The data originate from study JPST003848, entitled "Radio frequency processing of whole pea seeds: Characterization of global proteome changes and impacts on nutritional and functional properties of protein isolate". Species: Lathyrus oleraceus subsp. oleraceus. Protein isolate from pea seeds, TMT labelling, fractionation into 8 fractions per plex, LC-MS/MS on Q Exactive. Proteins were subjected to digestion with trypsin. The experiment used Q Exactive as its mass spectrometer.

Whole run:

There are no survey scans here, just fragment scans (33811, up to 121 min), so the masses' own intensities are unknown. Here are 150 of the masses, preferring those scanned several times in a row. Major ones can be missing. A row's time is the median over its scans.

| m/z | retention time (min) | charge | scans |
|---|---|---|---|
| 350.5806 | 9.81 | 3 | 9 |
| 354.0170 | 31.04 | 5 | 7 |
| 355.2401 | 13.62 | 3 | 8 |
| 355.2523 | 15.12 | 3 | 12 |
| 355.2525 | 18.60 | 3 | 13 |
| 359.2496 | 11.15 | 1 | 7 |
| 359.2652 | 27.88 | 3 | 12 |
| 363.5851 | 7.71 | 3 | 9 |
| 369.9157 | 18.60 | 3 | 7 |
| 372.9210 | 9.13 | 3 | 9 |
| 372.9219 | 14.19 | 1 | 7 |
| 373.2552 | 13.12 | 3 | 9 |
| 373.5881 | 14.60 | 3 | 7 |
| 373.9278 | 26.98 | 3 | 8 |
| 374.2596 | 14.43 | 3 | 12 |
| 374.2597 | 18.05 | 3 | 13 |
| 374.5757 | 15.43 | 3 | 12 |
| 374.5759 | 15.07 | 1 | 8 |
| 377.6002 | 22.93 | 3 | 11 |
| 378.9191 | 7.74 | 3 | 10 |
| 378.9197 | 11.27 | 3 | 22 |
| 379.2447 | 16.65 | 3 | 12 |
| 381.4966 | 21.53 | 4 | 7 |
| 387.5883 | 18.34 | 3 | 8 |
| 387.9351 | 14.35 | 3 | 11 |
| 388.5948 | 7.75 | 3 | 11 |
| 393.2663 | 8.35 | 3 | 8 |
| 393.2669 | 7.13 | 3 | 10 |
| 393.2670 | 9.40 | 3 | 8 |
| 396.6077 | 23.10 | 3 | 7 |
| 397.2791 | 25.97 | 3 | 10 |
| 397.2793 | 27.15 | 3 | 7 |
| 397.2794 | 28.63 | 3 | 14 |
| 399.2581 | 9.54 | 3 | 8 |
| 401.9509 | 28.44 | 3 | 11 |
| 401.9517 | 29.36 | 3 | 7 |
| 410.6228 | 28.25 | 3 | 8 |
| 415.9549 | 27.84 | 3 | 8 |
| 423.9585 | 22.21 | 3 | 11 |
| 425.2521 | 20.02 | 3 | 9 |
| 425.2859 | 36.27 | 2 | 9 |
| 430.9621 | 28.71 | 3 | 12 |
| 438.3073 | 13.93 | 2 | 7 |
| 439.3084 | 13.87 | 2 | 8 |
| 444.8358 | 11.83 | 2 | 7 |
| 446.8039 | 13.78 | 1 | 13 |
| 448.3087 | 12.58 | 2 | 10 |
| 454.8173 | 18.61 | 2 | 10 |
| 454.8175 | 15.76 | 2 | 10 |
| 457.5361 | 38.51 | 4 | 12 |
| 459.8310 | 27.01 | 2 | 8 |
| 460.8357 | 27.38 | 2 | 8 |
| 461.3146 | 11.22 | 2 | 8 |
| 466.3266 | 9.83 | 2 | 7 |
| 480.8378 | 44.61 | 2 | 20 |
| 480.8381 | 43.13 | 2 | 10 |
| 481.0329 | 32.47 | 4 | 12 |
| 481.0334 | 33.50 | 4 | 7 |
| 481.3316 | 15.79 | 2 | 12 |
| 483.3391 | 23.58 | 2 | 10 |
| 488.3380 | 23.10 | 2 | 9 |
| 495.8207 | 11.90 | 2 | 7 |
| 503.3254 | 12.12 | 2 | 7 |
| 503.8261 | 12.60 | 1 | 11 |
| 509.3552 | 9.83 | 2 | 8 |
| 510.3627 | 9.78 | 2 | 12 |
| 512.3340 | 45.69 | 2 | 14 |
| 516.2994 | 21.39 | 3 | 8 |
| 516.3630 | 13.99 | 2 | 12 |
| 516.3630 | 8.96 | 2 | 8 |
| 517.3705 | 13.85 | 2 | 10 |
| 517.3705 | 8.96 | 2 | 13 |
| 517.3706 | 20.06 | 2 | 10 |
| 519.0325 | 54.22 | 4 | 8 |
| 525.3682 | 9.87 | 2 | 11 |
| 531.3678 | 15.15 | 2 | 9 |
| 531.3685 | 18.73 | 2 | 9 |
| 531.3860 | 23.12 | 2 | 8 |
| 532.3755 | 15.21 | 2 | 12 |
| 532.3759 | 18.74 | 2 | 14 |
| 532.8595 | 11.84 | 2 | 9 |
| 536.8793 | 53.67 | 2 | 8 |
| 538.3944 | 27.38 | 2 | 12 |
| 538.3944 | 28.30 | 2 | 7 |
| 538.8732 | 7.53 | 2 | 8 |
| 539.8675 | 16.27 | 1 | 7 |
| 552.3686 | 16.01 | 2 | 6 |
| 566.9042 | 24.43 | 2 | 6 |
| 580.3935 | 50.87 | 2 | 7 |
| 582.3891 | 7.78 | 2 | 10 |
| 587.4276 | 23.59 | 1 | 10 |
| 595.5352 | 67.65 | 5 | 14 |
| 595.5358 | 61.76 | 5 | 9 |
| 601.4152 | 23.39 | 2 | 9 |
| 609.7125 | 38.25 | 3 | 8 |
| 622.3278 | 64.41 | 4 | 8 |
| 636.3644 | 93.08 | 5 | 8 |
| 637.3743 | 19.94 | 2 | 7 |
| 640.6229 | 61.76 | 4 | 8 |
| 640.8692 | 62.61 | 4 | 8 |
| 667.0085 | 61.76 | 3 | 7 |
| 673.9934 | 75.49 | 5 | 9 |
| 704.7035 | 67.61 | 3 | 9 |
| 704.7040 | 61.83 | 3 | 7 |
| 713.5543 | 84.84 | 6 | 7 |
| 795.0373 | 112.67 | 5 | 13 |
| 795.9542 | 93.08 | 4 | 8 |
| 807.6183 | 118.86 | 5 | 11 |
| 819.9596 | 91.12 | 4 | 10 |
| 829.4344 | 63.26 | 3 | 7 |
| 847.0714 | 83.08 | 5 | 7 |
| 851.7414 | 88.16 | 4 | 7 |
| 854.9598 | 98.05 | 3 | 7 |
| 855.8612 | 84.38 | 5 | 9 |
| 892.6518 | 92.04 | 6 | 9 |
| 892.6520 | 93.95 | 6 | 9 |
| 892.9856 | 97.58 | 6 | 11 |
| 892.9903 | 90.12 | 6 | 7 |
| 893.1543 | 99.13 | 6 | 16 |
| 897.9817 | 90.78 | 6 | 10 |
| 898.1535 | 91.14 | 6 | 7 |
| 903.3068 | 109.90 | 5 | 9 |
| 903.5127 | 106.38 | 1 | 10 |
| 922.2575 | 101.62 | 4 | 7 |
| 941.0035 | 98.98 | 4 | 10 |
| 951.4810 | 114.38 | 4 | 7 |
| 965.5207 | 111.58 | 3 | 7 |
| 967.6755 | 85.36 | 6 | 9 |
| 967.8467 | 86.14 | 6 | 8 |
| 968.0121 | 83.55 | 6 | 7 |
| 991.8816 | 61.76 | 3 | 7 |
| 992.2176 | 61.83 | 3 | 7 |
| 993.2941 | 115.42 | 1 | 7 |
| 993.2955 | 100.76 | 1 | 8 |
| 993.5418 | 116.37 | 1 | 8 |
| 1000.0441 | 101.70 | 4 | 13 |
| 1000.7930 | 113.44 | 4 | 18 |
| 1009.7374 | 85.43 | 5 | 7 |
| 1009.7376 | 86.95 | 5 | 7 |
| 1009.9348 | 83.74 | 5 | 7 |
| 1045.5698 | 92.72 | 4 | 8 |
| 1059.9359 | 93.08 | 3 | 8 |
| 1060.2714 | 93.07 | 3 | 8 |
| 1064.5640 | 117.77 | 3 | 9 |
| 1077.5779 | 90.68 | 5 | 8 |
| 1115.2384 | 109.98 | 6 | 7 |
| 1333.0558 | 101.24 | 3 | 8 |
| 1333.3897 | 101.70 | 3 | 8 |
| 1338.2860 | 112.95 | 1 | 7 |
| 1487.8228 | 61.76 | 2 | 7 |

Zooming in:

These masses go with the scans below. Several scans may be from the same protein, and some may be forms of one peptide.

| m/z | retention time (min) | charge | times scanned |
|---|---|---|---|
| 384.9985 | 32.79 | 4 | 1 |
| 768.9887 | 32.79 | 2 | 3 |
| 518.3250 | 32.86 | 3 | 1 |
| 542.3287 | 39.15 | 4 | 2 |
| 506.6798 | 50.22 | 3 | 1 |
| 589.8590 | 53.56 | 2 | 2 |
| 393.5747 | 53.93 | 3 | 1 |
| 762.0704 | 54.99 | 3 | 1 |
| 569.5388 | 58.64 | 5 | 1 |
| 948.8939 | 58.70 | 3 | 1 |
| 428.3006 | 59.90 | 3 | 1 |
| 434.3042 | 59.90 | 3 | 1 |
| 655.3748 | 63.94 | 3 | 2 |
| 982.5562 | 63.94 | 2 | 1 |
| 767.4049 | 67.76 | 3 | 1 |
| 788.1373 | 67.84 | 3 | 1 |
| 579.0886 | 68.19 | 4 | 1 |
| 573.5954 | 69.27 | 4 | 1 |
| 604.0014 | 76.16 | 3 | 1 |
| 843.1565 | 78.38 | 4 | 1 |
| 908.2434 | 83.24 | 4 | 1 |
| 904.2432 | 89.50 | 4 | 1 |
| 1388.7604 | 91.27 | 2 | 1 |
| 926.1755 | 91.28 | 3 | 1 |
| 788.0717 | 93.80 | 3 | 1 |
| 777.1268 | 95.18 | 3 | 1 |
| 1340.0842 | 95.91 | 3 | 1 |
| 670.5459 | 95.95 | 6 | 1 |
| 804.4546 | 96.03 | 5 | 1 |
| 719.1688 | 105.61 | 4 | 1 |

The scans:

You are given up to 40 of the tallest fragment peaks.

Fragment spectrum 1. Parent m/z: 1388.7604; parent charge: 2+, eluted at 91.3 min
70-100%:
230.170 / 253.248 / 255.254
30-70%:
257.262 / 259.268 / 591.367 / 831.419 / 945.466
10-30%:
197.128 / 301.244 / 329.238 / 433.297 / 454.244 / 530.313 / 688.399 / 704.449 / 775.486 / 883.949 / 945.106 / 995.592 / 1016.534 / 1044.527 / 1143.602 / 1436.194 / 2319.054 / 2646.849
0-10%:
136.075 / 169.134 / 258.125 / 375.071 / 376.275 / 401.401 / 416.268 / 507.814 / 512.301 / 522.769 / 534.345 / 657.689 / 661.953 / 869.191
Peak labels: 136.075 -> imm. Y, 169.134 -> int(PV-CO), 197.128 -> int(PV), 230.170 -> intact tag, 258.125 -> int(WA), 301.244 -> a1+, 329.238 -> b1+, 376.275 -> y1+, 416.268 -> b2+, 433.297 -> y2+, 454.244 -> int(PVWA), 512.301 -> b3-H2O+, 530.313 -> b3+, 534.345 -> y3+, 591.367 -> y4+, 704.449 -> y5+, 775.486 -> y6+, 831.419 -> b5+, 945.466 -> b6+, 1016.534 -> a7+, 1044.527 -> b7+, 1143.602 -> b8+
Best hit: (+229.16)-VSNWDNVVLAYEPVWAIGTGK(+229.16), 0.99
Protein: Triose-phosphate isomerase (KIW84_057850, A0A9D5ANH2)

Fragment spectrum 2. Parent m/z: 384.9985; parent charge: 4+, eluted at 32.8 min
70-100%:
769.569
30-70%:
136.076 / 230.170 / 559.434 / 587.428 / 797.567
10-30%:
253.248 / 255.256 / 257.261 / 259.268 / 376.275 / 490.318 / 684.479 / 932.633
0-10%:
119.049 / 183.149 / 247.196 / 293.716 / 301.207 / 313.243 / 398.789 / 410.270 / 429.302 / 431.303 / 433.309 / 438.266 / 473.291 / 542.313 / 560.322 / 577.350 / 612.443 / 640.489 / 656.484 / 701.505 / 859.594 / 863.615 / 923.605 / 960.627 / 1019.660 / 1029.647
Peak labels: 136.076 -> imm. Y, 230.170 -> intact tag, 376.275 -> y1+, 473.291 -> y2-NH3+, 490.318 -> y2+, 559.434 -> a1+, 560.322 -> y3-NH3+, 577.350 -> y3+, 587.428 -> b1+, 656.484 -> a2+, 684.479 -> b2+, 769.569 -> a3+, 797.567 -> b3+, 932.633 -> a4+, 960.627 -> b4+, 1029.647 -> b5-H2O+
Best hit: (+229.16)-K(+229.16)PIYSNK(+229.16), 0.99
Protein: Cupin type-1 domain-containing protein (KIW84_056028, A0A9D4X1R0)

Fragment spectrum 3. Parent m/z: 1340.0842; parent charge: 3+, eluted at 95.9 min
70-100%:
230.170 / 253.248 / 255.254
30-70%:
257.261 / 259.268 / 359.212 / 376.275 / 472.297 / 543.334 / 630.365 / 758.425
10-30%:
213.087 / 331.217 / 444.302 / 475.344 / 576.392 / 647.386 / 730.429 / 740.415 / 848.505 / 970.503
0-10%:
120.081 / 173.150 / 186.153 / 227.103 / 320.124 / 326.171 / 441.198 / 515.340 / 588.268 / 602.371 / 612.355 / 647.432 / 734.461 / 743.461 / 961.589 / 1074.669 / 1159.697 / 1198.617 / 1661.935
Peak labels: 120.081 -> imm. F, 213.087 -> int(PD), 227.103 -> int(PE), 230.170 -> intact tag, 320.124 -> int(DGF), 326.171 -> int(PDI), 331.217 -> a1+, 359.212 -> b1+, 376.275 -> y1+, 441.198 -> int(PDID), 444.302 -> a2+, 472.297 -> b2+, 475.344 -> y2+, 515.340 -> a3+, 543.334 -> b3+, 576.392 -> y3+, 588.268 -> int(PEFVD), 602.371 -> a4+, 612.355 -> b4-H2O+, 630.365 -> b4+, 647.432 -> y4+, 730.429 -> a5+, 734.461 -> y5+, 740.415 -> b5-H2O+, 758.425 -> b5+, 848.505 -> y6+, 961.589 -> y7+, 970.503 -> b7+, 1074.669 -> y8+, 1198.617 -> b9+, 1661.935 -> y13+
Best hit: (+229.16)-ELASQPDIDGFLVGGASLK(+229.16)PEFVDIINSATVK(+229.16), 0.99
Protein: Triose-phosphate isomerase (KIW84_057850, A0A9D5ANH2)

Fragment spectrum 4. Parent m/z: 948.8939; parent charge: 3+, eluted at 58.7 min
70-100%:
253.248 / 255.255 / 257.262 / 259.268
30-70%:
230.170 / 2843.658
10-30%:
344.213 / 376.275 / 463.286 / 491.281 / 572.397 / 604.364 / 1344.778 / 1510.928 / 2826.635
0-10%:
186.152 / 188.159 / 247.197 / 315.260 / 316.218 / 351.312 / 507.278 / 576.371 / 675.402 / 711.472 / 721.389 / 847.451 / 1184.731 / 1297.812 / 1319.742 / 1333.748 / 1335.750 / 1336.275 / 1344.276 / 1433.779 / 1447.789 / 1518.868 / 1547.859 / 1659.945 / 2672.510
Peak labels: 230.170 -> intact tag, 316.218 -> a1+, 344.213 -> b1+, 376.275 -> y1+, 463.286 -> a2+, 491.281 -> b2+, 572.397 -> y3+, 576.371 -> a3+, 604.364 -> b3+, 675.402 -> b4+, 711.472 -> y4-NH3+, 1184.731 -> y8+, 1297.812 -> y9+, 1333.748 -> b8+, 1447.789 -> b9+, 1510.928 -> y11+, 1659.945 -> b11+, 2843.658 -> p+
Best hit: (+229.16)-NFLAGK(+229.16)EDNVISQIQRPVK(+229.16) via the M+1 peak, 0.99
Protein: Cupin type-1 domain-containing protein (KIW84_056028, A0A9D4X1R0)

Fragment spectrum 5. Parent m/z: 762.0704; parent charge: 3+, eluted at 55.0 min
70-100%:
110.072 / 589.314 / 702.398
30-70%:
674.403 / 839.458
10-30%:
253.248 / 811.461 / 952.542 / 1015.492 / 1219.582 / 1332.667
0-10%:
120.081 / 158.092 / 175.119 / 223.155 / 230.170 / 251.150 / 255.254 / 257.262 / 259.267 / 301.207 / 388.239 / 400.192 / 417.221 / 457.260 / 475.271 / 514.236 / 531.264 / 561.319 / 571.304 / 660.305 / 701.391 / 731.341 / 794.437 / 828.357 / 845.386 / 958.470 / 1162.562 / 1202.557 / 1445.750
Peak labels: 110.072 -> imm. H, 120.081 -> imm. F, 158.092 -> y1-NH3+, 175.119 -> y1+, 223.155 -> int(LH-CO), 230.170 -> intact tag, 251.150 -> int(LH), 301.207 -> b1+, 388.239 -> b2+, 400.192 -> y3-NH3+, 417.221 -> y3+, 457.260 -> b3-H2O+, 475.271 -> b3+, 514.236 -> y4-NH3+, 531.264 -> y4+, 561.319 -> a4+, 571.304 -> b4-H2O+, 589.314 -> b4+, 660.305 -> y5+, 674.403 -> a5+, 702.398 -> b5+, 731.341 -> y6+, 811.461 -> a6+, 828.357 -> y7-NH3+, 839.458 -> b6+, 845.386 -> y7+, 952.542 -> b7+, 958.470 -> y8+, 1015.492 -> y9+, 1162.562 -> y10+, 1202.557 -> y11-NH3+, 1219.582 -> y11+, 1332.667 -> y12+, 1445.750 -> y13+
Best hit: (+229.16)-ASSNLHLLGFGINAENNQR, 0.99
Protein: Cupin type-1 domain-containing protein (KIW84_056028, A0A9D4X1R0)

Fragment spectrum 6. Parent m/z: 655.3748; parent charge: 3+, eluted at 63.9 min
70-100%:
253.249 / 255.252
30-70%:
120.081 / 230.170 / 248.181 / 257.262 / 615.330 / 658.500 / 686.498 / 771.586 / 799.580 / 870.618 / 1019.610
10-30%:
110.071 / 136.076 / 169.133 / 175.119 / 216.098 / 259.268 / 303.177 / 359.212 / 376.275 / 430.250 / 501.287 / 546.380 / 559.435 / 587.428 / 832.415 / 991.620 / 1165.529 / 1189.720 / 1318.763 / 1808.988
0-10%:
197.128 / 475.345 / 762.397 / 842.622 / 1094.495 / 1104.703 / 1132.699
Peak labels: 175.119 -> y1+, 230.170 -> intact tag, 303.177 -> y2+, 559.435 -> a1+, 587.428 -> b1+, 658.500 -> a2+, 686.498 -> b2+, 771.586 -> a3+, 799.580 -> b3+, 832.415 -> y7+, 842.622 -> a4+, 870.618 -> b4+, 991.620 -> a5+, 1019.610 -> b5+, 1094.495 -> y9+, 1104.703 -> a6+, 1132.699 -> b6+, 1165.529 -> y10+, 1189.720 -> b7+, 1318.763 -> b8+
Best hit: [+229.1629]-K[+229.1629]VIAC[+45.9877]IGETLEQR, 0.90
Protein: Triose-phosphate isomerase (KIW84_057850, A0A9D5ANH2)

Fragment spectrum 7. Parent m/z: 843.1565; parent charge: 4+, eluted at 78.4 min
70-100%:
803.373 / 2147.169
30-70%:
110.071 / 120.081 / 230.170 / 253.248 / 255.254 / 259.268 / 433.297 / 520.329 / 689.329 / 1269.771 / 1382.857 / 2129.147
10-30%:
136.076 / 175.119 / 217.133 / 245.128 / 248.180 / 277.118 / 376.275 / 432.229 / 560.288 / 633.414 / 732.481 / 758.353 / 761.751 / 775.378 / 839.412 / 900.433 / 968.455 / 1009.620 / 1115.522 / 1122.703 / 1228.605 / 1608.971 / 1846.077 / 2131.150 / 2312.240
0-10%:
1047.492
Peak labels: 110.071 -> imm. H, 120.081 -> imm. F, 175.119 -> y1+, 230.170 -> intact tag, 432.229 -> b2+, 560.288 -> b3+, 689.329 -> b4+, 775.378 -> a5+, 803.373 -> b5+, 839.412 -> y7+, 900.433 -> b6+, 968.455 -> y8+, 1047.492 -> b7+, 1115.522 -> y9+, 1228.605 -> y10+
Best hit: (+229.16)-SDQENPFIFESNQFQTLFENENGHIR, 0.90
Protein: Cupin type-1 domain-containing protein (KIW84_056028, A0A9D4X1R0)
Likely co-fragmented peptide: (+229.16)-SK(+229.16)PHTIFLPQHTDADYILVVLSGK(+229.16), charge 4, m/z 842.50; its peaks: 376.275 -> y1+, 433.297 -> y2+, 520.329 -> y3+, 633.414 -> y4+, 732.481 -> y5+, 1009.620 -> b5+, 1122.703 -> b6+, 1269.771 -> b7+, 1382.857 -> b8+, 1846.077 -> b12+, 2147.169 -> b15+

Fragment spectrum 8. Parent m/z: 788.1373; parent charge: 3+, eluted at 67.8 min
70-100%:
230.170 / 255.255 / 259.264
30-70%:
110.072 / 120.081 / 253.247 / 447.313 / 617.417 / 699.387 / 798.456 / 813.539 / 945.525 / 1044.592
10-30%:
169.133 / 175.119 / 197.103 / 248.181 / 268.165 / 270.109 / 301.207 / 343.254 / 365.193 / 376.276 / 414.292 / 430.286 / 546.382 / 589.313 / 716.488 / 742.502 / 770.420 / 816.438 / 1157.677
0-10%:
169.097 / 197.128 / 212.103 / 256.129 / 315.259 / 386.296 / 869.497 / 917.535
Peak labels: 110.072 -> imm. H, 120.081 -> imm. F, 169.097 -> int(PA), 169.133 -> int(PV-CO), 197.128 -> int(PV), 230.170 -> intact tag, 256.129 -> int(PAS), 268.165 -> int(PVA), 270.109 -> int(PGD), 315.259 -> a1+, 343.254 -> b1+, 430.286 -> b2+, 447.313 -> y2+, 546.382 -> y3+, 589.313 -> int(PASHPV), 617.417 -> y4+, 699.387 -> b5+, 716.488 -> y5+, 798.456 -> b6+, 813.539 -> y6+, 917.535 -> a7+, 945.525 -> b7+, 1044.592 -> b8+, 1157.677 -> b9+
Best hit: (+229.16)-LSPGDVFVIPASHPVAVK(+229.16)A, 0.99
Protein: Cupin type-1 domain-containing protein (KIW84_056028, A0A9D4X1R0)

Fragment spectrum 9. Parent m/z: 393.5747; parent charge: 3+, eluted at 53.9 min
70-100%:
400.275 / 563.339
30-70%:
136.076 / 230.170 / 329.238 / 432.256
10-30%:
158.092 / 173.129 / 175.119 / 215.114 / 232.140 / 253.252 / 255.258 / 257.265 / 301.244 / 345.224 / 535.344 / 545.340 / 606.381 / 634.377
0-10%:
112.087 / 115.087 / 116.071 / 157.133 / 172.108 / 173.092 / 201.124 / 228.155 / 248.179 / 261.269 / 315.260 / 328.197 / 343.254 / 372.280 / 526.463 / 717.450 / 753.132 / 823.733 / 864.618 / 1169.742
Peak labels: 112.087 -> imm. R-NH3, 136.076 -> imm. Y, 158.092 -> y1-NH3+, 173.129 -> int(LS-CO), 175.119 -> y1+, 201.124 -> int(LS), 215.114 -> y2-NH3+, 230.170 -> intact tag, 232.140 -> y2+, 301.244 -> a1+, 328.197 -> y3-NH3+, 329.238 -> b1+, 345.224 -> y3+, 372.280 -> a2+, 400.275 -> b2+, 432.256 -> y4+, 535.344 -> a3+, 545.340 -> y5+, 563.339 -> b3+, 606.381 -> a4+, 634.377 -> b4+
Best hit: (+229.16)-VAYALSLGR, 0.99
Protein: Triose-phosphate isomerase (KIW84_057850, A0A9D5ANH2)

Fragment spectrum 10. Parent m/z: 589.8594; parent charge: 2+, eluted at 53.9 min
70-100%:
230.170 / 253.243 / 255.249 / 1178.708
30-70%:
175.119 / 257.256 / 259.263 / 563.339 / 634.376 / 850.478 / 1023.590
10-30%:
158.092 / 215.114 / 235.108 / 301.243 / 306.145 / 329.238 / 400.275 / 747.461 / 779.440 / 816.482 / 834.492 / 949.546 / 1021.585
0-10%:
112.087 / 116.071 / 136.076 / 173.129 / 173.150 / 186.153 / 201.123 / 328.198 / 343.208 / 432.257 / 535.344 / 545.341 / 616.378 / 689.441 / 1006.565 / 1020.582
Same neutral mass as scan 9, at another charge and at about the same time. Shared peaks include that scan's b1+, b2+, b3+, b4+, y1+, y4+ and y5+.
Peak labels: 112.087 -> imm. R-NH3, 136.076 -> imm. Y, 158.092 -> y1-NH3+, 175.119 -> y1+, 215.114 -> y2-NH3+, 230.170 -> intact tag, 301.243 -> a1+, 306.145 -> int(AYA), 328.198 -> y3-NH3+, 329.238 -> b1+, 400.275 -> b2+, 432.257 -> y4+, 535.344 -> a3+, 545.341 -> y5+, 563.339 -> b3+, 616.378 -> y6+, 634.376 -> b4+, 747.461 -> b5+, 779.440 -> y7+, 816.482 -> b6-H2O+, 834.492 -> b6+, 850.478 -> y8+, 1178.708 -> p+
Best hit: (+229.16)-VAYALSLGR, 0.99
Protein: Triose-phosphate isomerase (KIW84_057850, A0A9D5ANH2)

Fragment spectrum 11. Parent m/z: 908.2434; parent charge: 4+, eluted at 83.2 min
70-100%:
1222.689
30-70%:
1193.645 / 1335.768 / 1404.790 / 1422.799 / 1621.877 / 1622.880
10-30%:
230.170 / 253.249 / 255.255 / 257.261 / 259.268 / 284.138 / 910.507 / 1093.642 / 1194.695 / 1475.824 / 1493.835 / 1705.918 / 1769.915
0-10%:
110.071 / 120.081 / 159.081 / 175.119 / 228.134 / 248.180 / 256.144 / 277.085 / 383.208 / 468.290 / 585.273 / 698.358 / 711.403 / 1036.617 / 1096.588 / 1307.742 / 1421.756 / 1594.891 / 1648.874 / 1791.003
Peak labels: 110.071 -> imm. H, 175.119 -> y1+, 228.134 -> int(NL), 230.170 -> intact tag, 277.085 -> int(EM(+15.99)), 284.138 -> y5-H2O++, 383.208 -> int(PWV), 468.290 -> b5++, 585.273 -> y5+, 698.358 -> y6+, 910.507 -> y8+, 1036.617 -> b6+, 1093.642 -> b7+, 1096.588 -> y9+, 1193.645 -> y10+, 1194.695 -> a8+, 1222.689 -> b8+, 1335.768 -> b9+, 1404.790 -> b10-H2O+, 1421.756 -> y12+, 1422.799 -> b10+, 1475.824 -> b11-H2O+, 1493.835 -> b11+, 1594.891 -> a12+, 1622.880 -> b12+, 1648.874 -> y14+, 1705.918 -> b13-CH4SO+, 1769.915 -> b13+
Best hit: (+229.16)-K(+229.16)GGAYTGEISAEM(+15.99)LVNLDIPWVILGHSER, 0.99
Protein: Triose-phosphate isomerase (KIW84_057850, A0A9D5ANH2)

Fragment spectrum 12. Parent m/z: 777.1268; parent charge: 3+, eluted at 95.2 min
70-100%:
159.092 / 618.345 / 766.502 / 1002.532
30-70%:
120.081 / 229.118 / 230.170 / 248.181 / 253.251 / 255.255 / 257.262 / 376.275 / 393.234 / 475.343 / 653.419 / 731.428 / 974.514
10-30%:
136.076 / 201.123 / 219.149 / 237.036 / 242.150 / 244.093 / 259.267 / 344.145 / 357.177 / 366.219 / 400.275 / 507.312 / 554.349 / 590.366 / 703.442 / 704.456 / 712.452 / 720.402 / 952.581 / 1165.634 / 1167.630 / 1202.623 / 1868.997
Peak labels: 136.076 -> imm. Y, 159.092 -> imm. W, 230.170 -> intact tag, 376.275 -> y1+, 400.275 -> b2+, 475.343 -> y2+, 554.349 -> b4+, 590.366 -> y3+, 653.419 -> b5+, 766.502 -> b6+, 952.581 -> b7+, 1165.634 -> y8+
Best hit: (+229.16)-GLPGVLWVLPDSYIDVK(+229.16), 0.99
Protein: Multiple organellar RNA editing factor 9 (KIW84_015578, A0A9D5BR69)

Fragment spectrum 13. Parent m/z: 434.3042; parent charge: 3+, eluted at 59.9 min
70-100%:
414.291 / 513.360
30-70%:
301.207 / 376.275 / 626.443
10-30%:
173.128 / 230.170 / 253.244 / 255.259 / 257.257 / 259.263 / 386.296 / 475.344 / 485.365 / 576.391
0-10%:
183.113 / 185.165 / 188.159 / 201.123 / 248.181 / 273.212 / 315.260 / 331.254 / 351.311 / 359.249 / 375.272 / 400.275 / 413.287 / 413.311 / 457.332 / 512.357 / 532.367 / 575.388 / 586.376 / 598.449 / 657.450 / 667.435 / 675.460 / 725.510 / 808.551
Peak labels: 173.128 -> int(VT-CO), 183.113 -> int(VT-H2O), 201.123 -> int(VT), 230.170 -> intact tag, 273.212 -> a1+, 301.207 -> b1+, 359.249 -> y1-NH3+, 376.275 -> y1+, 386.296 -> a2+, 414.291 -> b2+, 457.332 -> y2-H2O+, 475.344 -> y2+, 485.365 -> a3+, 513.360 -> b3+, 576.391 -> y3+, 598.449 -> a4+, 626.443 -> b4+, 657.450 -> y4-H2O+, 675.460 -> y4+, 725.510 -> b5+, 808.551 -> b6-H2O+
Best hit: (+229.16)-AIVIVTVK(+229.16), 0.99
Protein: Cupin type-1 domain-containing protein (KIW84_056028, A0A9D4X1R0)

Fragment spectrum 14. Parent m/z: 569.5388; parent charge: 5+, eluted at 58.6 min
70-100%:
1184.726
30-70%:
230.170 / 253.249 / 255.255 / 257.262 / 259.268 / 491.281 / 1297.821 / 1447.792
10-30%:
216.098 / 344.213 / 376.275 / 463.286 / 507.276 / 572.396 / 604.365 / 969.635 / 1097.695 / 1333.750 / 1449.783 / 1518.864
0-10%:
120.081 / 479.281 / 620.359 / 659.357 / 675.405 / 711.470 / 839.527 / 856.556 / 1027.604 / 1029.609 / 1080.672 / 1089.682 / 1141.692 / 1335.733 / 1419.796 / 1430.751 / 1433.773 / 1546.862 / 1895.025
Peak labels: 120.081 -> imm. F, 216.098 -> int(SQ), 230.170 -> intact tag, 344.213 -> b1+, 376.275 -> y1+, 463.286 -> a2+, 491.281 -> b2+, 572.396 -> y3+, 604.365 -> b3+, 659.357 -> int(GK(+229.16)ED), 675.405 -> b4+, 711.470 -> y4-NH3+, 839.527 -> y5-NH3+, 856.556 -> y5+, 969.635 -> y6+, 1080.672 -> y7-NH3+, 1089.682 -> b6+, 1097.695 -> y7+, 1184.726 -> y8+, 1297.821 -> y9+, 1333.750 -> b8+, 1419.796 -> a9+, 1447.792 -> b9+, 1518.864 -> a10+, 1546.862 -> b10+
Best hit: (+229.16)-NFLAGK(+229.16)EDNVISQIQRPVK(+229.16), 0.99
Protein: Cupin type-1 domain-containing protein (KIW84_056028, A0A9D4X1R0)

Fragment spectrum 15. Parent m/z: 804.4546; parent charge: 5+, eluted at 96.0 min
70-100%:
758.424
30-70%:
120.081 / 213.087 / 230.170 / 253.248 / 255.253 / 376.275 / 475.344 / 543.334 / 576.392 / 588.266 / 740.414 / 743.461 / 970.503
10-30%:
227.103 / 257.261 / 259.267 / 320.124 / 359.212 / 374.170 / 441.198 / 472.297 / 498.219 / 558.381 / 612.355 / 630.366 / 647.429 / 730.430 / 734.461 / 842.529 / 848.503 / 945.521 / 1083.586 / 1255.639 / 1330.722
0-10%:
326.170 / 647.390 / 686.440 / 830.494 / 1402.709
Same neutral mass as scan 3, in a different charge state and at about the same time. The peaks in common include scan 3's b5+, b7+, y1+, y2+, y3+, y4+, y5+ and y6+.
Peak labels: 120.081 -> imm. F, 213.087 -> int(PD), 227.103 -> int(PE), 230.170 -> intact tag, 320.124 -> int(DGF), 326.170 -> int(PDI), 359.212 -> b1+, 374.170 -> int(PEF), 376.275 -> y1+, 441.198 -> int(PDID), 472.297 -> b2+, 475.344 -> y2+, 498.219 -> int(PDIDG), 543.334 -> b3+, 558.381 -> y3-H2O+, 576.392 -> y3+, 588.266 -> int(PEFVD), 612.355 -> b4-H2O+, 630.366 -> b4+, 647.429 -> y4+, 730.430 -> a5+, 734.461 -> y5+, 740.414 -> b5-H2O+, 758.424 -> b5+, 830.494 -> y6-H2O+, 848.503 -> y6+, 970.503 -> b7+, 1083.586 -> b8+, 1255.639 -> b10+, 1402.709 -> b11+
Best hit: (+229.16)-ELASQPDIDGFLVGGASLK(+229.16)PEFVDIINSATVK(+229.16), 0.90
Protein: Triose-phosphate isomerase (KIW84_057850, A0A9D5ANH2)

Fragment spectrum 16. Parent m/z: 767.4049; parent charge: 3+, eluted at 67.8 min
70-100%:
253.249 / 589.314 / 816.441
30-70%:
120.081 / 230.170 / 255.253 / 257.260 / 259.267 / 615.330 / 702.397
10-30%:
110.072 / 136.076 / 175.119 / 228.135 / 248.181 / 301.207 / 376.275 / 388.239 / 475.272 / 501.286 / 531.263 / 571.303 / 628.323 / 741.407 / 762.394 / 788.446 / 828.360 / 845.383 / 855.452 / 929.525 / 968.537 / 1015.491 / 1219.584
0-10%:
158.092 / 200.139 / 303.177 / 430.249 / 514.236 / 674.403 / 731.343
Against scan 5, this peptide measures about 16.00 Da heavier. Recurring here: scan 5's b4+, b5+, y1+, y4+, y6+, y7+, y9+ and y11+. Moved by the same mass: that scan's b6+ to 855.452, b7+ to 968.537.
Peak labels: 110.072 -> imm. H, 120.081 -> imm. F, 158.092 -> y1-NH3+, 175.119 -> y1+, 200.139 -> int(NL-CO), 228.135 -> int(NL), 230.170 -> intact tag, 301.207 -> b1+, 303.177 -> y2+, 388.239 -> b2+, 475.272 -> b3+, 514.236 -> y4-NH3+, 531.263 -> y4+, 571.303 -> b4-H2O+, 589.314 -> b4+, 674.403 -> a5+, 702.397 -> b5+, 731.343 -> y6+, 828.360 -> y7-NH3+, 845.383 -> y7+, 855.452 -> b6+, 968.537 -> b7+, 1015.491 -> y9+, 1219.584 -> y11+
Best hit: (+229.16)-ASSNLH(+15.99)LLGFGINAENNQR, 0.90
Protein: Cupin type-1 domain-containing protein (KIW84_056028, A0A9D4X1R0)

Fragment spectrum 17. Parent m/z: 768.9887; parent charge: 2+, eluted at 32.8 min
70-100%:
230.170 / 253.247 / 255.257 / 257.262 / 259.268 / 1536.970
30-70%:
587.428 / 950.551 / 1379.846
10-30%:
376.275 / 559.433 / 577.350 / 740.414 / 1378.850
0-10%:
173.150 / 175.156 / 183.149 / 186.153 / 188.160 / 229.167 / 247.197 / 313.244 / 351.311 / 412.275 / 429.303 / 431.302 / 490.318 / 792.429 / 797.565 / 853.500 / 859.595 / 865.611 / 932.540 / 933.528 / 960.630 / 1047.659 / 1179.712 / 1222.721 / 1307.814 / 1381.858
Same neutral mass as scan 2, at another charge and at about the same time. Shared peaks include scan 2's b1+, b3+, b4+, y1+, y2+ and y3+.
Peak labels: 230.170 -> intact tag, 376.275 -> y1+, 490.318 -> y2+, 559.433 -> a1+, 577.350 -> y3+, 587.428 -> b1+, 740.414 -> y4+, 797.565 -> b3+, 853.500 -> y5+, 932.540 -> y6-H2O+, 933.528 -> y6-NH3+, 950.551 -> y6+, 960.630 -> b4+, 1047.659 -> b5+, 1536.970 -> p+
Best hit: (+229.16)-K(+229.16)PIYSNK(+229.16), 0.99
Protein: Cupin type-1 domain-containing protein (KIW84_056028, A0A9D4X1R0)

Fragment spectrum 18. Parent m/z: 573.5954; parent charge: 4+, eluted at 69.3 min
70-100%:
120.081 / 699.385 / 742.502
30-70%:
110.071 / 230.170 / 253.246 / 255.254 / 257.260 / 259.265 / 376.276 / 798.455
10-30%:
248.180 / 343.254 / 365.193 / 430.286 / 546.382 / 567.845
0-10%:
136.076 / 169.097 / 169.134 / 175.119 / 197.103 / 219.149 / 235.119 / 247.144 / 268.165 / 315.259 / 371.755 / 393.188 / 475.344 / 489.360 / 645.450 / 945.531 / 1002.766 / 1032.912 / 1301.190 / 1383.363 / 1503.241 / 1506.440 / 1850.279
Against scan 8, this peptide measures about 71.04 Da lighter. Recurring here: that scan's b1+, b2+, b5+, b6+ and b7+. Shifted by that mass: scan 8's y2+ to 376.276 (y1+ here), y3+ to 475.344 (y2+ here), y4+ to 546.382 (y3+ here), y5+ to 645.450 (y4+ here), y6+ to 742.502 (y5+ here).
Peak labels: 110.071 -> imm. H, 120.081 -> imm. F, 169.097 -> int(PA), 219.149 -> int(VF-CO), 230.170 -> intact tag, 235.119 -> int(HP), 247.144 -> int(VF), 268.165 -> int(PVA), 315.259 -> a1+, 343.254 -> b1+, 371.755 -> y5++, 376.276 -> y1+, 393.188 -> int(PASH), 430.286 -> b2+, 475.344 -> y2+, 546.382 -> y3+, 567.845 -> y9++, 645.450 -> y4+, 699.385 -> b5+, 742.502 -> y5+, 798.455 -> b6+, 945.531 -> b7+
Best hit: (+229.16)-LSPGDVFVIPASHPVAVK(+229.16), 0.99
Protein: Cupin type-1 domain-containing protein (KIW84_056028, A0A9D4X1R0)

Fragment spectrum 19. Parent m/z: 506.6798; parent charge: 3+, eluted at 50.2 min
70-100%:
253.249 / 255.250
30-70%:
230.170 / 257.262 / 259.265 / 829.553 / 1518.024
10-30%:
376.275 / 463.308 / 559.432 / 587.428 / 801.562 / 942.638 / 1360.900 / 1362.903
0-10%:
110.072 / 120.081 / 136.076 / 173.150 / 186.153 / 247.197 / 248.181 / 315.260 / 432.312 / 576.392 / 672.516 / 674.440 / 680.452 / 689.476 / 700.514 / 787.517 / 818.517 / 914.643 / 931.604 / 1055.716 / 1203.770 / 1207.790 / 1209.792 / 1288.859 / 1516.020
Peak labels: 230.170 -> intact tag, 376.275 -> y1+, 463.308 -> y2+, 559.432 -> a1+, 576.392 -> y3+, 587.428 -> b1+, 672.516 -> a2+, 689.476 -> y4+, 700.514 -> b2+, 801.562 -> a3+, 818.517 -> y5+, 829.553 -> b3+, 914.643 -> a4+, 931.604 -> y6+, 942.638 -> b4+, 1055.716 -> b5+, 1518.024 -> p+
Best hit: (+229.16)-K(+229.16)LELLSK(+229.16), 0.95
Protein: Enoyl reductase (ER) domain-containing protein (KIW84_035053, A0A9D5B1W8)

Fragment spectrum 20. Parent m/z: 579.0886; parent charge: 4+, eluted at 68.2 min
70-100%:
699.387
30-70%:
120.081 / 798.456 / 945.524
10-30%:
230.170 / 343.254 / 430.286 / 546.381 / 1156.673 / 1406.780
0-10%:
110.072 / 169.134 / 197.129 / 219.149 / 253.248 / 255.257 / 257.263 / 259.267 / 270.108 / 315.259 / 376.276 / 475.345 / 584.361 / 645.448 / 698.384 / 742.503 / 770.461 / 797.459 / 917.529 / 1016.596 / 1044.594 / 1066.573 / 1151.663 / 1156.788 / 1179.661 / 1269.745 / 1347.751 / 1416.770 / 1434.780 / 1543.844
Peak labels: none
Best hit: unassigned

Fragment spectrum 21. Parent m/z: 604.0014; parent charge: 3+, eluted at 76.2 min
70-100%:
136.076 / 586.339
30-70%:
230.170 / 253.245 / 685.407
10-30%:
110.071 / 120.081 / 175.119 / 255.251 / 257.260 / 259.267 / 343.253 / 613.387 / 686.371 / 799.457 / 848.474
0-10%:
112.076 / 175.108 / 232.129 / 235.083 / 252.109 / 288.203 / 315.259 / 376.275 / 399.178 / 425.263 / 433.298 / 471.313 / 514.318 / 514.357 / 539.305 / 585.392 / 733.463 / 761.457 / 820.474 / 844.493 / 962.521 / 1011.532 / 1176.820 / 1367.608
Peak labels: 110.071 -> imm. H, 120.081 -> imm. F, 136.076 -> imm. Y, 175.119 -> y1+, 230.170 -> intact tag, 252.109 -> int(NH), 288.203 -> y2+, 315.259 -> a1+, 343.253 -> b1+, 399.178 -> int(FNH), 425.263 -> y3+, 471.313 -> b2+, 539.305 -> y4+, 586.339 -> b3+, 685.407 -> b4+, 686.371 -> y5+, 799.457 -> y6+, 820.474 -> a5+, 848.474 -> b5+, 962.521 -> y7+, 1011.532 -> b6+
Best hit: (+229.16)-IQDVYYLFNHLR, 0.99
Protein: Transmembrane 9 superfamily member (KIW84_041160, A0A9D4X7D0)

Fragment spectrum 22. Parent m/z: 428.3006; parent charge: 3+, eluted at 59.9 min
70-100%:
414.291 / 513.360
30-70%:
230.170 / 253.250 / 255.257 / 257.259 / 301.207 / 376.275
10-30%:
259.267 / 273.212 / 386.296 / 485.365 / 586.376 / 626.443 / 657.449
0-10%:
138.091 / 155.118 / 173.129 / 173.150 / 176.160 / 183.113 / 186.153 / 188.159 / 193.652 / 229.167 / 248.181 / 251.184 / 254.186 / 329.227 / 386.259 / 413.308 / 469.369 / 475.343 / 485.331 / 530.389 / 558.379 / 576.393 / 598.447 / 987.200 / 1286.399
Compared with scan 13, the neutral mass is about 18.01 Da lighter. Recurring here: scan 13's b1+, b2+, b3+, b4+, y1+ and y2+. Shifted by that mass: that scan's y3+ to 558.379, y4+ to 657.449.
Peak labels: 155.118 -> int(VT(-18.01)-CO), 183.113 -> int(VT(-18.01)), 230.170 -> intact tag, 273.212 -> a1+, 301.207 -> b1+, 329.227 -> y4++, 376.275 -> y1+, 386.296 -> a2+, 414.291 -> b2+, 475.343 -> y2+, 485.365 -> a3+, 513.360 -> b3+, 558.379 -> y3+, 598.447 -> a4+, 626.443 -> b4+, 657.449 -> y4+
Best hit: (+229.16)-AIVIVT(-18.01)VK(+229.16), 0.80
Protein: Cupin type-1 domain-containing protein (KIW84_056028, A0A9D4X1R0), if the peptide is right

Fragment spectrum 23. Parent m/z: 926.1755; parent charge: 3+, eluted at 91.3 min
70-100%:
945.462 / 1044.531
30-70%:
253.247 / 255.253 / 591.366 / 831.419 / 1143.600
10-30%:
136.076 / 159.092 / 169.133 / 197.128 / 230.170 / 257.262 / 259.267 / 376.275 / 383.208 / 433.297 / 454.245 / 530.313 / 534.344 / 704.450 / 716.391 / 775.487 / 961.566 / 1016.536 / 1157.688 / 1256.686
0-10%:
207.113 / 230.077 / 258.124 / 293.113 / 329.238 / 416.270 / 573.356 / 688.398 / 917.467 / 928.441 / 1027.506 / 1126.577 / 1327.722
The same neutral mass as scan 1, in a different charge state and at about the same time. The peaks in common include scan 1's b7+, b8+, y1+, y2+, y3+, y4+, y5+ and y6+.
Peak labels: 136.076 -> imm. Y, 159.092 -> imm. W, 169.133 -> int(PV-CO), 197.128 -> int(PV), 230.077 -> int(DN), 230.170 -> intact tag, 258.124 -> int(WA), 293.113 -> int(YE), 329.238 -> b1+, 376.275 -> y1+, 383.208 -> int(PVW), 416.270 -> b2+, 433.297 -> y2+, 454.245 -> int(PVWA), 530.313 -> b3+, 534.344 -> y3+, 573.356 -> y4-H2O+, 591.366 -> y4+, 688.398 -> a4+, 704.450 -> y5+, 716.391 -> b4+, 775.487 -> y6+, 831.419 -> b5+, 917.467 -> a6+, 928.441 -> b6-NH3+, 945.462 -> b6+, 961.566 -> y7+, 1016.536 -> a7+, 1027.506 -> b7-NH3+, 1044.531 -> b7+, 1126.577 -> b8-NH3+, 1143.600 -> b8+, 1157.688 -> y9+, 1256.686 -> b9+, 1327.722 -> b10+
Best hit: (+229.16)-VSNWDNVVLAYEPVWAIGTGK(+229.16), 0.99
Protein: Triose-phosphate isomerase (KIW84_057850, A0A9D5ANH2)

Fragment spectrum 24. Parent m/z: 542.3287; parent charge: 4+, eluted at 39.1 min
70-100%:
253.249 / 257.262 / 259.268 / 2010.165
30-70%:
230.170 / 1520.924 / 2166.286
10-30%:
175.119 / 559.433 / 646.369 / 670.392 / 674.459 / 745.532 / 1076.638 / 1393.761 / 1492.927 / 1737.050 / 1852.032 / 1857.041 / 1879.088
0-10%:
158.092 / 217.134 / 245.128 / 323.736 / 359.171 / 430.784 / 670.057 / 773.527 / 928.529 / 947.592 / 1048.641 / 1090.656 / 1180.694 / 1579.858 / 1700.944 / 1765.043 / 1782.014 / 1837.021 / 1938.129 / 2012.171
Peak labels: 158.092 -> y1-NH3+, 175.119 -> y1+, 230.170 -> intact tag, 359.171 -> int(PFN), 430.784 -> b4++, 559.433 -> a1+, 646.369 -> y5+, 674.459 -> b2+, 745.532 -> a3+, 773.527 -> b3+, 947.592 -> b5+, 1048.641 -> a6+, 1076.638 -> b6+, 1090.656 -> y7+, 1393.761 -> y10+, 1492.927 -> a8+, 1520.924 -> b8+, 1579.858 -> y12+, 1737.050 -> a10+, 1765.043 -> b10+, 1879.088 -> b11+, 2166.286 -> p+
Best hit: (+229.16)-K(+229.16)SVSSESK(+229.16)PFNLR, 0.99
Protein: Cupin type-1 domain-containing protein (KIW84_056028, A0A9D4X1R0)

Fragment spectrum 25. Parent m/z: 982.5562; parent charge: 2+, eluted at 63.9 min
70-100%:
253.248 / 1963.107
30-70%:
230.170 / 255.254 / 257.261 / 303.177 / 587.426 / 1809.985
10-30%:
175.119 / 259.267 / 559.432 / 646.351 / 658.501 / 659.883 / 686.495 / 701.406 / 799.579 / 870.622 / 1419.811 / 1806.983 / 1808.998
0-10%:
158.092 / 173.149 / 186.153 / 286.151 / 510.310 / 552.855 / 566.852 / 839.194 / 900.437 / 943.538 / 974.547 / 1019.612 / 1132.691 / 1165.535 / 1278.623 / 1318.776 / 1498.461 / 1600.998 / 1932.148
Same neutral mass as scan 6, at another charge and at about the same time. Recurring here: that scan's b2+, b3+, b4+, b5+, b6+, y1+, y2+ and y10+.
Peak labels: 158.092 -> y1-NH3+, 175.119 -> y1+, 230.170 -> intact tag, 286.151 -> y2-NH3+, 303.177 -> y2+, 559.432 -> a1+, 566.852 -> b6++, 587.426 -> b1+, 646.351 -> y5+, 658.501 -> a2+, 659.883 -> b8++, 686.495 -> b2+, 701.406 -> b9-H2O++, 799.579 -> b3+, 870.622 -> b4+, 1019.612 -> b5+, 1132.691 -> b6+, 1165.535 -> y10+, 1278.623 -> y11+, 1419.811 -> b9+
Best hit: [+229.1629]-K[+229.1629]VIAC[+45.9877]IGETLEQR, 0.90
Protein: Triose-phosphate isomerase (KIW84_057850, A0A9D5ANH2)

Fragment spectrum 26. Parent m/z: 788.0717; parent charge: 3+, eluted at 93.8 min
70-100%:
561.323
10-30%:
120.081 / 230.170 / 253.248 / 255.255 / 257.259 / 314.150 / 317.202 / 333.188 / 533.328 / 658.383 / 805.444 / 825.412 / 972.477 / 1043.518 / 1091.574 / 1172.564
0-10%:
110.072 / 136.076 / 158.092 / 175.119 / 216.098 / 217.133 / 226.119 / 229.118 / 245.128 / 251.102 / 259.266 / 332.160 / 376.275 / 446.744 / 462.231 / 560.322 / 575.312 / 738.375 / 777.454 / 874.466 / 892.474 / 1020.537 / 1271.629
Peak labels: 120.081 -> imm. F, 136.076 -> imm. Y, 158.092 -> y1-NH3+, 175.119 -> y1+, 216.098 -> int(SQ), 217.133 -> int(PF-CO), 229.118 -> int(VE), 230.170 -> intact tag, 245.128 -> int(PF), 251.102 -> int(SY), 314.150 -> int(PFS-H2O), 317.202 -> b1+, 332.160 -> int(PFS), 333.188 -> y3+, 462.231 -> y4+, 533.328 -> a3+, 561.323 -> b3+, 575.312 -> y5+, 658.383 -> b4+, 738.375 -> y6+, 777.454 -> a5+, 805.444 -> b5+, 825.412 -> y7+, 874.466 -> b6-H2O+, 892.474 -> b6+, 972.477 -> y8+, 1020.537 -> b7+, 1043.518 -> y9+, 1091.574 -> b8+, 1172.564 -> y10+, 1271.629 -> y11+
Best hit: (+229.16)-SPFPFSQAVEAFSYLETGR, 0.99
Protein: Enoyl reductase (ER) domain-containing protein (KIW84_035053, A0A9D5B1W8)

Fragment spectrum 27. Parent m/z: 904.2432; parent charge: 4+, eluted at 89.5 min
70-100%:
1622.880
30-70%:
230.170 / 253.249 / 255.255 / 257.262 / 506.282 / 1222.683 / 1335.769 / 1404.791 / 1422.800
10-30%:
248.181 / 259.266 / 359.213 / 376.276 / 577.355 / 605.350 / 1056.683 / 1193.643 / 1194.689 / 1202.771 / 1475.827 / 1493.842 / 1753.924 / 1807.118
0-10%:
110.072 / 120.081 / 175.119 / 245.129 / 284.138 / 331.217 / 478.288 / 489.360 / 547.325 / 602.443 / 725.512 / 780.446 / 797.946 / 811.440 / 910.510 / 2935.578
Compared with scan 11, the neutral mass is about 16.00 Da lighter. The peaks in common include that scan's b8+, b9+, b10+, b11+, b12+, y1+, y8+ and y10+. Moved by the same mass: scan 11's b13+ to 1753.924.
Peak labels: 110.072 -> imm. H, 175.119 -> y1+, 230.170 -> intact tag, 284.138 -> y5-H2O++, 547.325 -> b7++, 811.440 -> y7+, 910.510 -> y8+, 1193.643 -> y10+, 1194.689 -> a8+, 1222.683 -> b8+, 1335.769 -> b9+, 1404.791 -> b10-H2O+, 1422.800 -> b10+, 1475.827 -> b11-H2O+, 1493.842 -> b11+, 1622.880 -> b12+, 1753.924 -> b13+
Best hit: (+229.16)-K(+229.16)GGAYTGEISAEMLVNLDIPWVILGHSER, 0.90
Protein: Triose-phosphate isomerase (KIW84_057850, A0A9D5ANH2)

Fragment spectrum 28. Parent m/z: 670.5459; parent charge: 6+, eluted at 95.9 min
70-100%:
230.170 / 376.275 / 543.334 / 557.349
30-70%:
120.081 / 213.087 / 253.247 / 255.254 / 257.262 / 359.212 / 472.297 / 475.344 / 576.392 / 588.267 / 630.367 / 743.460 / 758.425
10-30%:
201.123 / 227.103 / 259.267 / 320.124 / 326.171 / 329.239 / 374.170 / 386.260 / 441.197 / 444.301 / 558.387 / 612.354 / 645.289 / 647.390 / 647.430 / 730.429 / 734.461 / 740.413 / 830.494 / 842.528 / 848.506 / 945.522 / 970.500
The same neutral mass as scan 3, at another charge and at about the same time. The peaks in common include scan 3's b5+, b7+, y1+, y2+, y3+, y4+, y5+ and y6+.
Peak labels: 120.081 -> imm. F, 201.123 -> int(SL), 213.087 -> int(PD), 227.103 -> int(PE), 230.170 -> intact tag, 320.124 -> int(DGF), 326.171 -> int(PDI), 359.212 -> b1+, 374.170 -> int(PEF), 376.275 -> y1+, 441.197 -> int(PDID), 444.301 -> a2+, 472.297 -> b2+, 475.344 -> y2+, 543.334 -> b3+, 558.387 -> y3-H2O+, 576.392 -> y3+, 588.267 -> int(PEFVD), 612.354 -> b4-H2O+, 630.367 -> b4+, 645.289 -> int(PDIDGF), 647.430 -> y4+, 730.429 -> a5+, 734.461 -> y5+, 740.413 -> b5-H2O+, 758.425 -> b5+, 830.494 -> y6-H2O+, 848.506 -> y6+, 970.500 -> b7+
Best hit: (+229.16)-ELASQPDIDGFLVGGASLK(+229.16)PEFVDIINSATVK(+229.16), 0.90
Protein: Triose-phosphate isomerase (KIW84_057850, A0A9D5ANH2)

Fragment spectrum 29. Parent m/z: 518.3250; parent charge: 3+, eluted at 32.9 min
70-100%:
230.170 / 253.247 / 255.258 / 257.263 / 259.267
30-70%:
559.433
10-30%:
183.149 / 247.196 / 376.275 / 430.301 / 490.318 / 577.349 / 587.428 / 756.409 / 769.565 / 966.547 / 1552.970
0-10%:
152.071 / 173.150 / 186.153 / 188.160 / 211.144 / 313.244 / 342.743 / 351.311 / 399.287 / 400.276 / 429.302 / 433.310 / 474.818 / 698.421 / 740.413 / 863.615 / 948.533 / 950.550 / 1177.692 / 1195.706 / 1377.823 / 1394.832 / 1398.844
Peak labels: none
Best hit: unidentified

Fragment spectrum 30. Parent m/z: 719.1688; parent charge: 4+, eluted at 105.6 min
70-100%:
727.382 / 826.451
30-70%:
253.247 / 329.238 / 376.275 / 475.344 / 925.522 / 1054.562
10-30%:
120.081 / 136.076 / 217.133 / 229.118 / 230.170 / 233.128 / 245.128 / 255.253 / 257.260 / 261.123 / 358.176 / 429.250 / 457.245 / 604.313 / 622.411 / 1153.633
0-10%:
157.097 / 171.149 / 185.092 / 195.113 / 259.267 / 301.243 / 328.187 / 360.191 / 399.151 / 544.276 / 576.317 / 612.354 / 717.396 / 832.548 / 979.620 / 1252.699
Peak labels: 120.081 -> imm. F, 136.076 -> imm. Y, 157.097 -> int(SP-CO), 185.092 -> int(SP), 195.113 -> int(PP), 217.133 -> int(PF-CO), 229.118 -> int(VE), 230.170 -> intact tag, 233.128 -> int(PY-CO), 245.128 -> int(PF), 261.123 -> int(PY), 301.243 -> a1+, 328.187 -> int(VVE), 329.238 -> b1+, 358.176 -> int(PPY), 360.191 -> int(PYV), 376.275 -> y1+, 399.151 -> int(PGED), 457.245 -> int(PPYV), 475.344 -> y2+, 604.313 -> int(PPYVF), 612.354 -> b4+, 622.411 -> y3+, 717.396 -> int(PPYVFL), 727.382 -> b5+, 826.451 -> b6+, 832.548 -> y5+, 925.522 -> b7+, 979.620 -> y6+, 1054.562 -> b8+, 1153.633 -> b9+, 1252.699 -> b10+
Best hit: (+229.16)-VPGEDVVEVVVSPPYVFLPFVK(+229.16), 0.99
Protein: Triose-phosphate isomerase (KIW84_057850, A0A9D5ANH2)

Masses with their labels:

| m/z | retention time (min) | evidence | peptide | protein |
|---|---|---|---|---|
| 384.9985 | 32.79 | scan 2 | (+229.16)-K(+229.16)PIYSNK(+229.16) | Cupin type-1 domain-containing protein (A0A9D4X1R0) |
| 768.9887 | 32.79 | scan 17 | (+229.16)-K(+229.16)PIYSNK(+229.16) | Cupin type-1 domain-containing protein (A0A9D4X1R0) |
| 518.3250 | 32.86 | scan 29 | unknown | - |
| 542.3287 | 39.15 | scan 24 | (+229.16)-K(+229.16)SVSSESK(+229.16)PFNLR | Cupin type-1 domain-containing protein (A0A9D4X1R0) |
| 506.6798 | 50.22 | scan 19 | (+229.16)-K(+229.16)LELLSK(+229.16) | Enoyl reductase (ER) domain-containing protein (A0A9D5B1W8) |
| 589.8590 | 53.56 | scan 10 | (+229.16)-VAYALSLGR | Triose-phosphate isomerase (A0A9D5ANH2) |
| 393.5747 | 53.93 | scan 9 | (+229.16)-VAYALSLGR | Triose-phosphate isomerase (A0A9D5ANH2) |
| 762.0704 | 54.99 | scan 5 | (+229.16)-ASSNLHLLGFGINAENNQR | Cupin type-1 domain-containing protein (A0A9D4X1R0) |
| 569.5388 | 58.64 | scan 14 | (+229.16)-NFLAGK(+229.16)EDNVISQIQRPVK(+229.16) | Cupin type-1 domain-containing protein (A0A9D4X1R0) |
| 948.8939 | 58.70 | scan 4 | (+229.16)-NFLAGK(+229.16)EDNVISQIQRPVK(+229.16) via the M+1 peak | Cupin type-1 domain-containing protein (A0A9D4X1R0) |
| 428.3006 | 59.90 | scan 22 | (+229.16)-AIVIVT(-18.01)VK(+229.16) (uncertain) | Cupin type-1 domain-containing protein (A0A9D4X1R0), if the peptide is right |
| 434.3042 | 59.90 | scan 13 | (+229.16)-AIVIVTVK(+229.16) | Cupin type-1 domain-containing protein (A0A9D4X1R0) |
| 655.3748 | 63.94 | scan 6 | [+229.1629]-K[+229.1629]VIAC[+45.9877]IGETLEQR | Triose-phosphate isomerase (A0A9D5ANH2) |
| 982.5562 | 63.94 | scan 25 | [+229.1629]-K[+229.1629]VIAC[+45.9877]IGETLEQR | Triose-phosphate isomerase (A0A9D5ANH2) |
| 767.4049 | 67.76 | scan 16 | (+229.16)-ASSNLH(+15.99)LLGFGINAENNQR | Cupin type-1 domain-containing protein (A0A9D4X1R0) |
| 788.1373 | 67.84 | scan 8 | (+229.16)-LSPGDVFVIPASHPVAVK(+229.16)A | Cupin type-1 domain-containing protein (A0A9D4X1R0) |
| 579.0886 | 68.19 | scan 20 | unknown | - |
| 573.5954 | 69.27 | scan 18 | (+229.16)-LSPGDVFVIPASHPVAVK(+229.16) | Cupin type-1 domain-containing protein (A0A9D4X1R0) |
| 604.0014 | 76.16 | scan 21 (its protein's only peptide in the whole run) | (+229.16)-IQDVYYLFNHLR | Transmembrane 9 superfamily member (A0A9D4X7D0) (rests on one peptide) |
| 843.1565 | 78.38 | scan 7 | (+229.16)-SDQENPFIFESNQFQTLFENENGHIR | Cupin type-1 domain-containing protein (A0A9D4X1R0) |
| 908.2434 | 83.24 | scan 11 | (+229.16)-K(+229.16)GGAYTGEISAEM(+15.99)LVNLDIPWVILGHSER | Triose-phosphate isomerase (A0A9D5ANH2) |
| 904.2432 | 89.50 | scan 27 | (+229.16)-K(+229.16)GGAYTGEISAEMLVNLDIPWVILGHSER | Triose-phosphate isomerase (A0A9D5ANH2) |
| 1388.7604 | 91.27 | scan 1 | (+229.16)-VSNWDNVVLAYEPVWAIGTGK(+229.16) | Triose-phosphate isomerase (A0A9D5ANH2) |
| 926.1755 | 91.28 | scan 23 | (+229.16)-VSNWDNVVLAYEPVWAIGTGK(+229.16) | Triose-phosphate isomerase (A0A9D5ANH2) |
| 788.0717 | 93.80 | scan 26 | (+229.16)-SPFPFSQAVEAFSYLETGR | Enoyl reductase (ER) domain-containing protein (A0A9D5B1W8) |
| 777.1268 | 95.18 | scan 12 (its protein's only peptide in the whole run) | (+229.16)-GLPGVLWVLPDSYIDVK(+229.16) | Multiple organellar RNA editing factor 9 (A0A9D5BR69) (rests on one peptide) |
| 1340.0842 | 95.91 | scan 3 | (+229.16)-ELASQPDIDGFLVGGASLK(+229.16)PEFVDIINSATVK(+229.16) | Triose-phosphate isomerase (A0A9D5ANH2) |
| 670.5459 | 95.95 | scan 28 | (+229.16)-ELASQPDIDGFLVGGASLK(+229.16)PEFVDIINSATVK(+229.16) | Triose-phosphate isomerase (A0A9D5ANH2) |
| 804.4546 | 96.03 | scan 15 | (+229.16)-ELASQPDIDGFLVGGASLK(+229.16)PEFVDIINSATVK(+229.16) | Triose-phosphate isomerase (A0A9D5ANH2) |
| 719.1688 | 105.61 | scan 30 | (+229.16)-VPGEDVVEVVVSPPYVFLPFVK(+229.16) | Triose-phosphate isomerase (A0A9D5ANH2) |

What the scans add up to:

- Scans 1, 3, 6, 9, 10, 11, 15, 23, 25, 27, 28 and 30: 6 peptides of Triose-phosphate isomerase (KIW84_057850, A0A9D5ANH2). These scans cover residues 32-53, 71-99, 114-135, 155-175 and 220-251 of its 252 residues.
- Scans 2, 4, 5, 7, 8, 13, 14, 16, 17, 18 and 24: 8 peptides of Cupin type-1 domain-containing protein (KIW84_056028, A0A9D4X1R0). These scans cover residues 30-55, 245-257, 260-266, 307-314 and 359-414 of its 463 residues. Scan 22 may belong here too.
- Scans 19 and 26: 2 peptides of Enoyl reductase (ER) domain-containing protein (KIW84_035053, A0A9D5B1W8). These scans cover residues 198-204 and 291-309 of its 320 residues.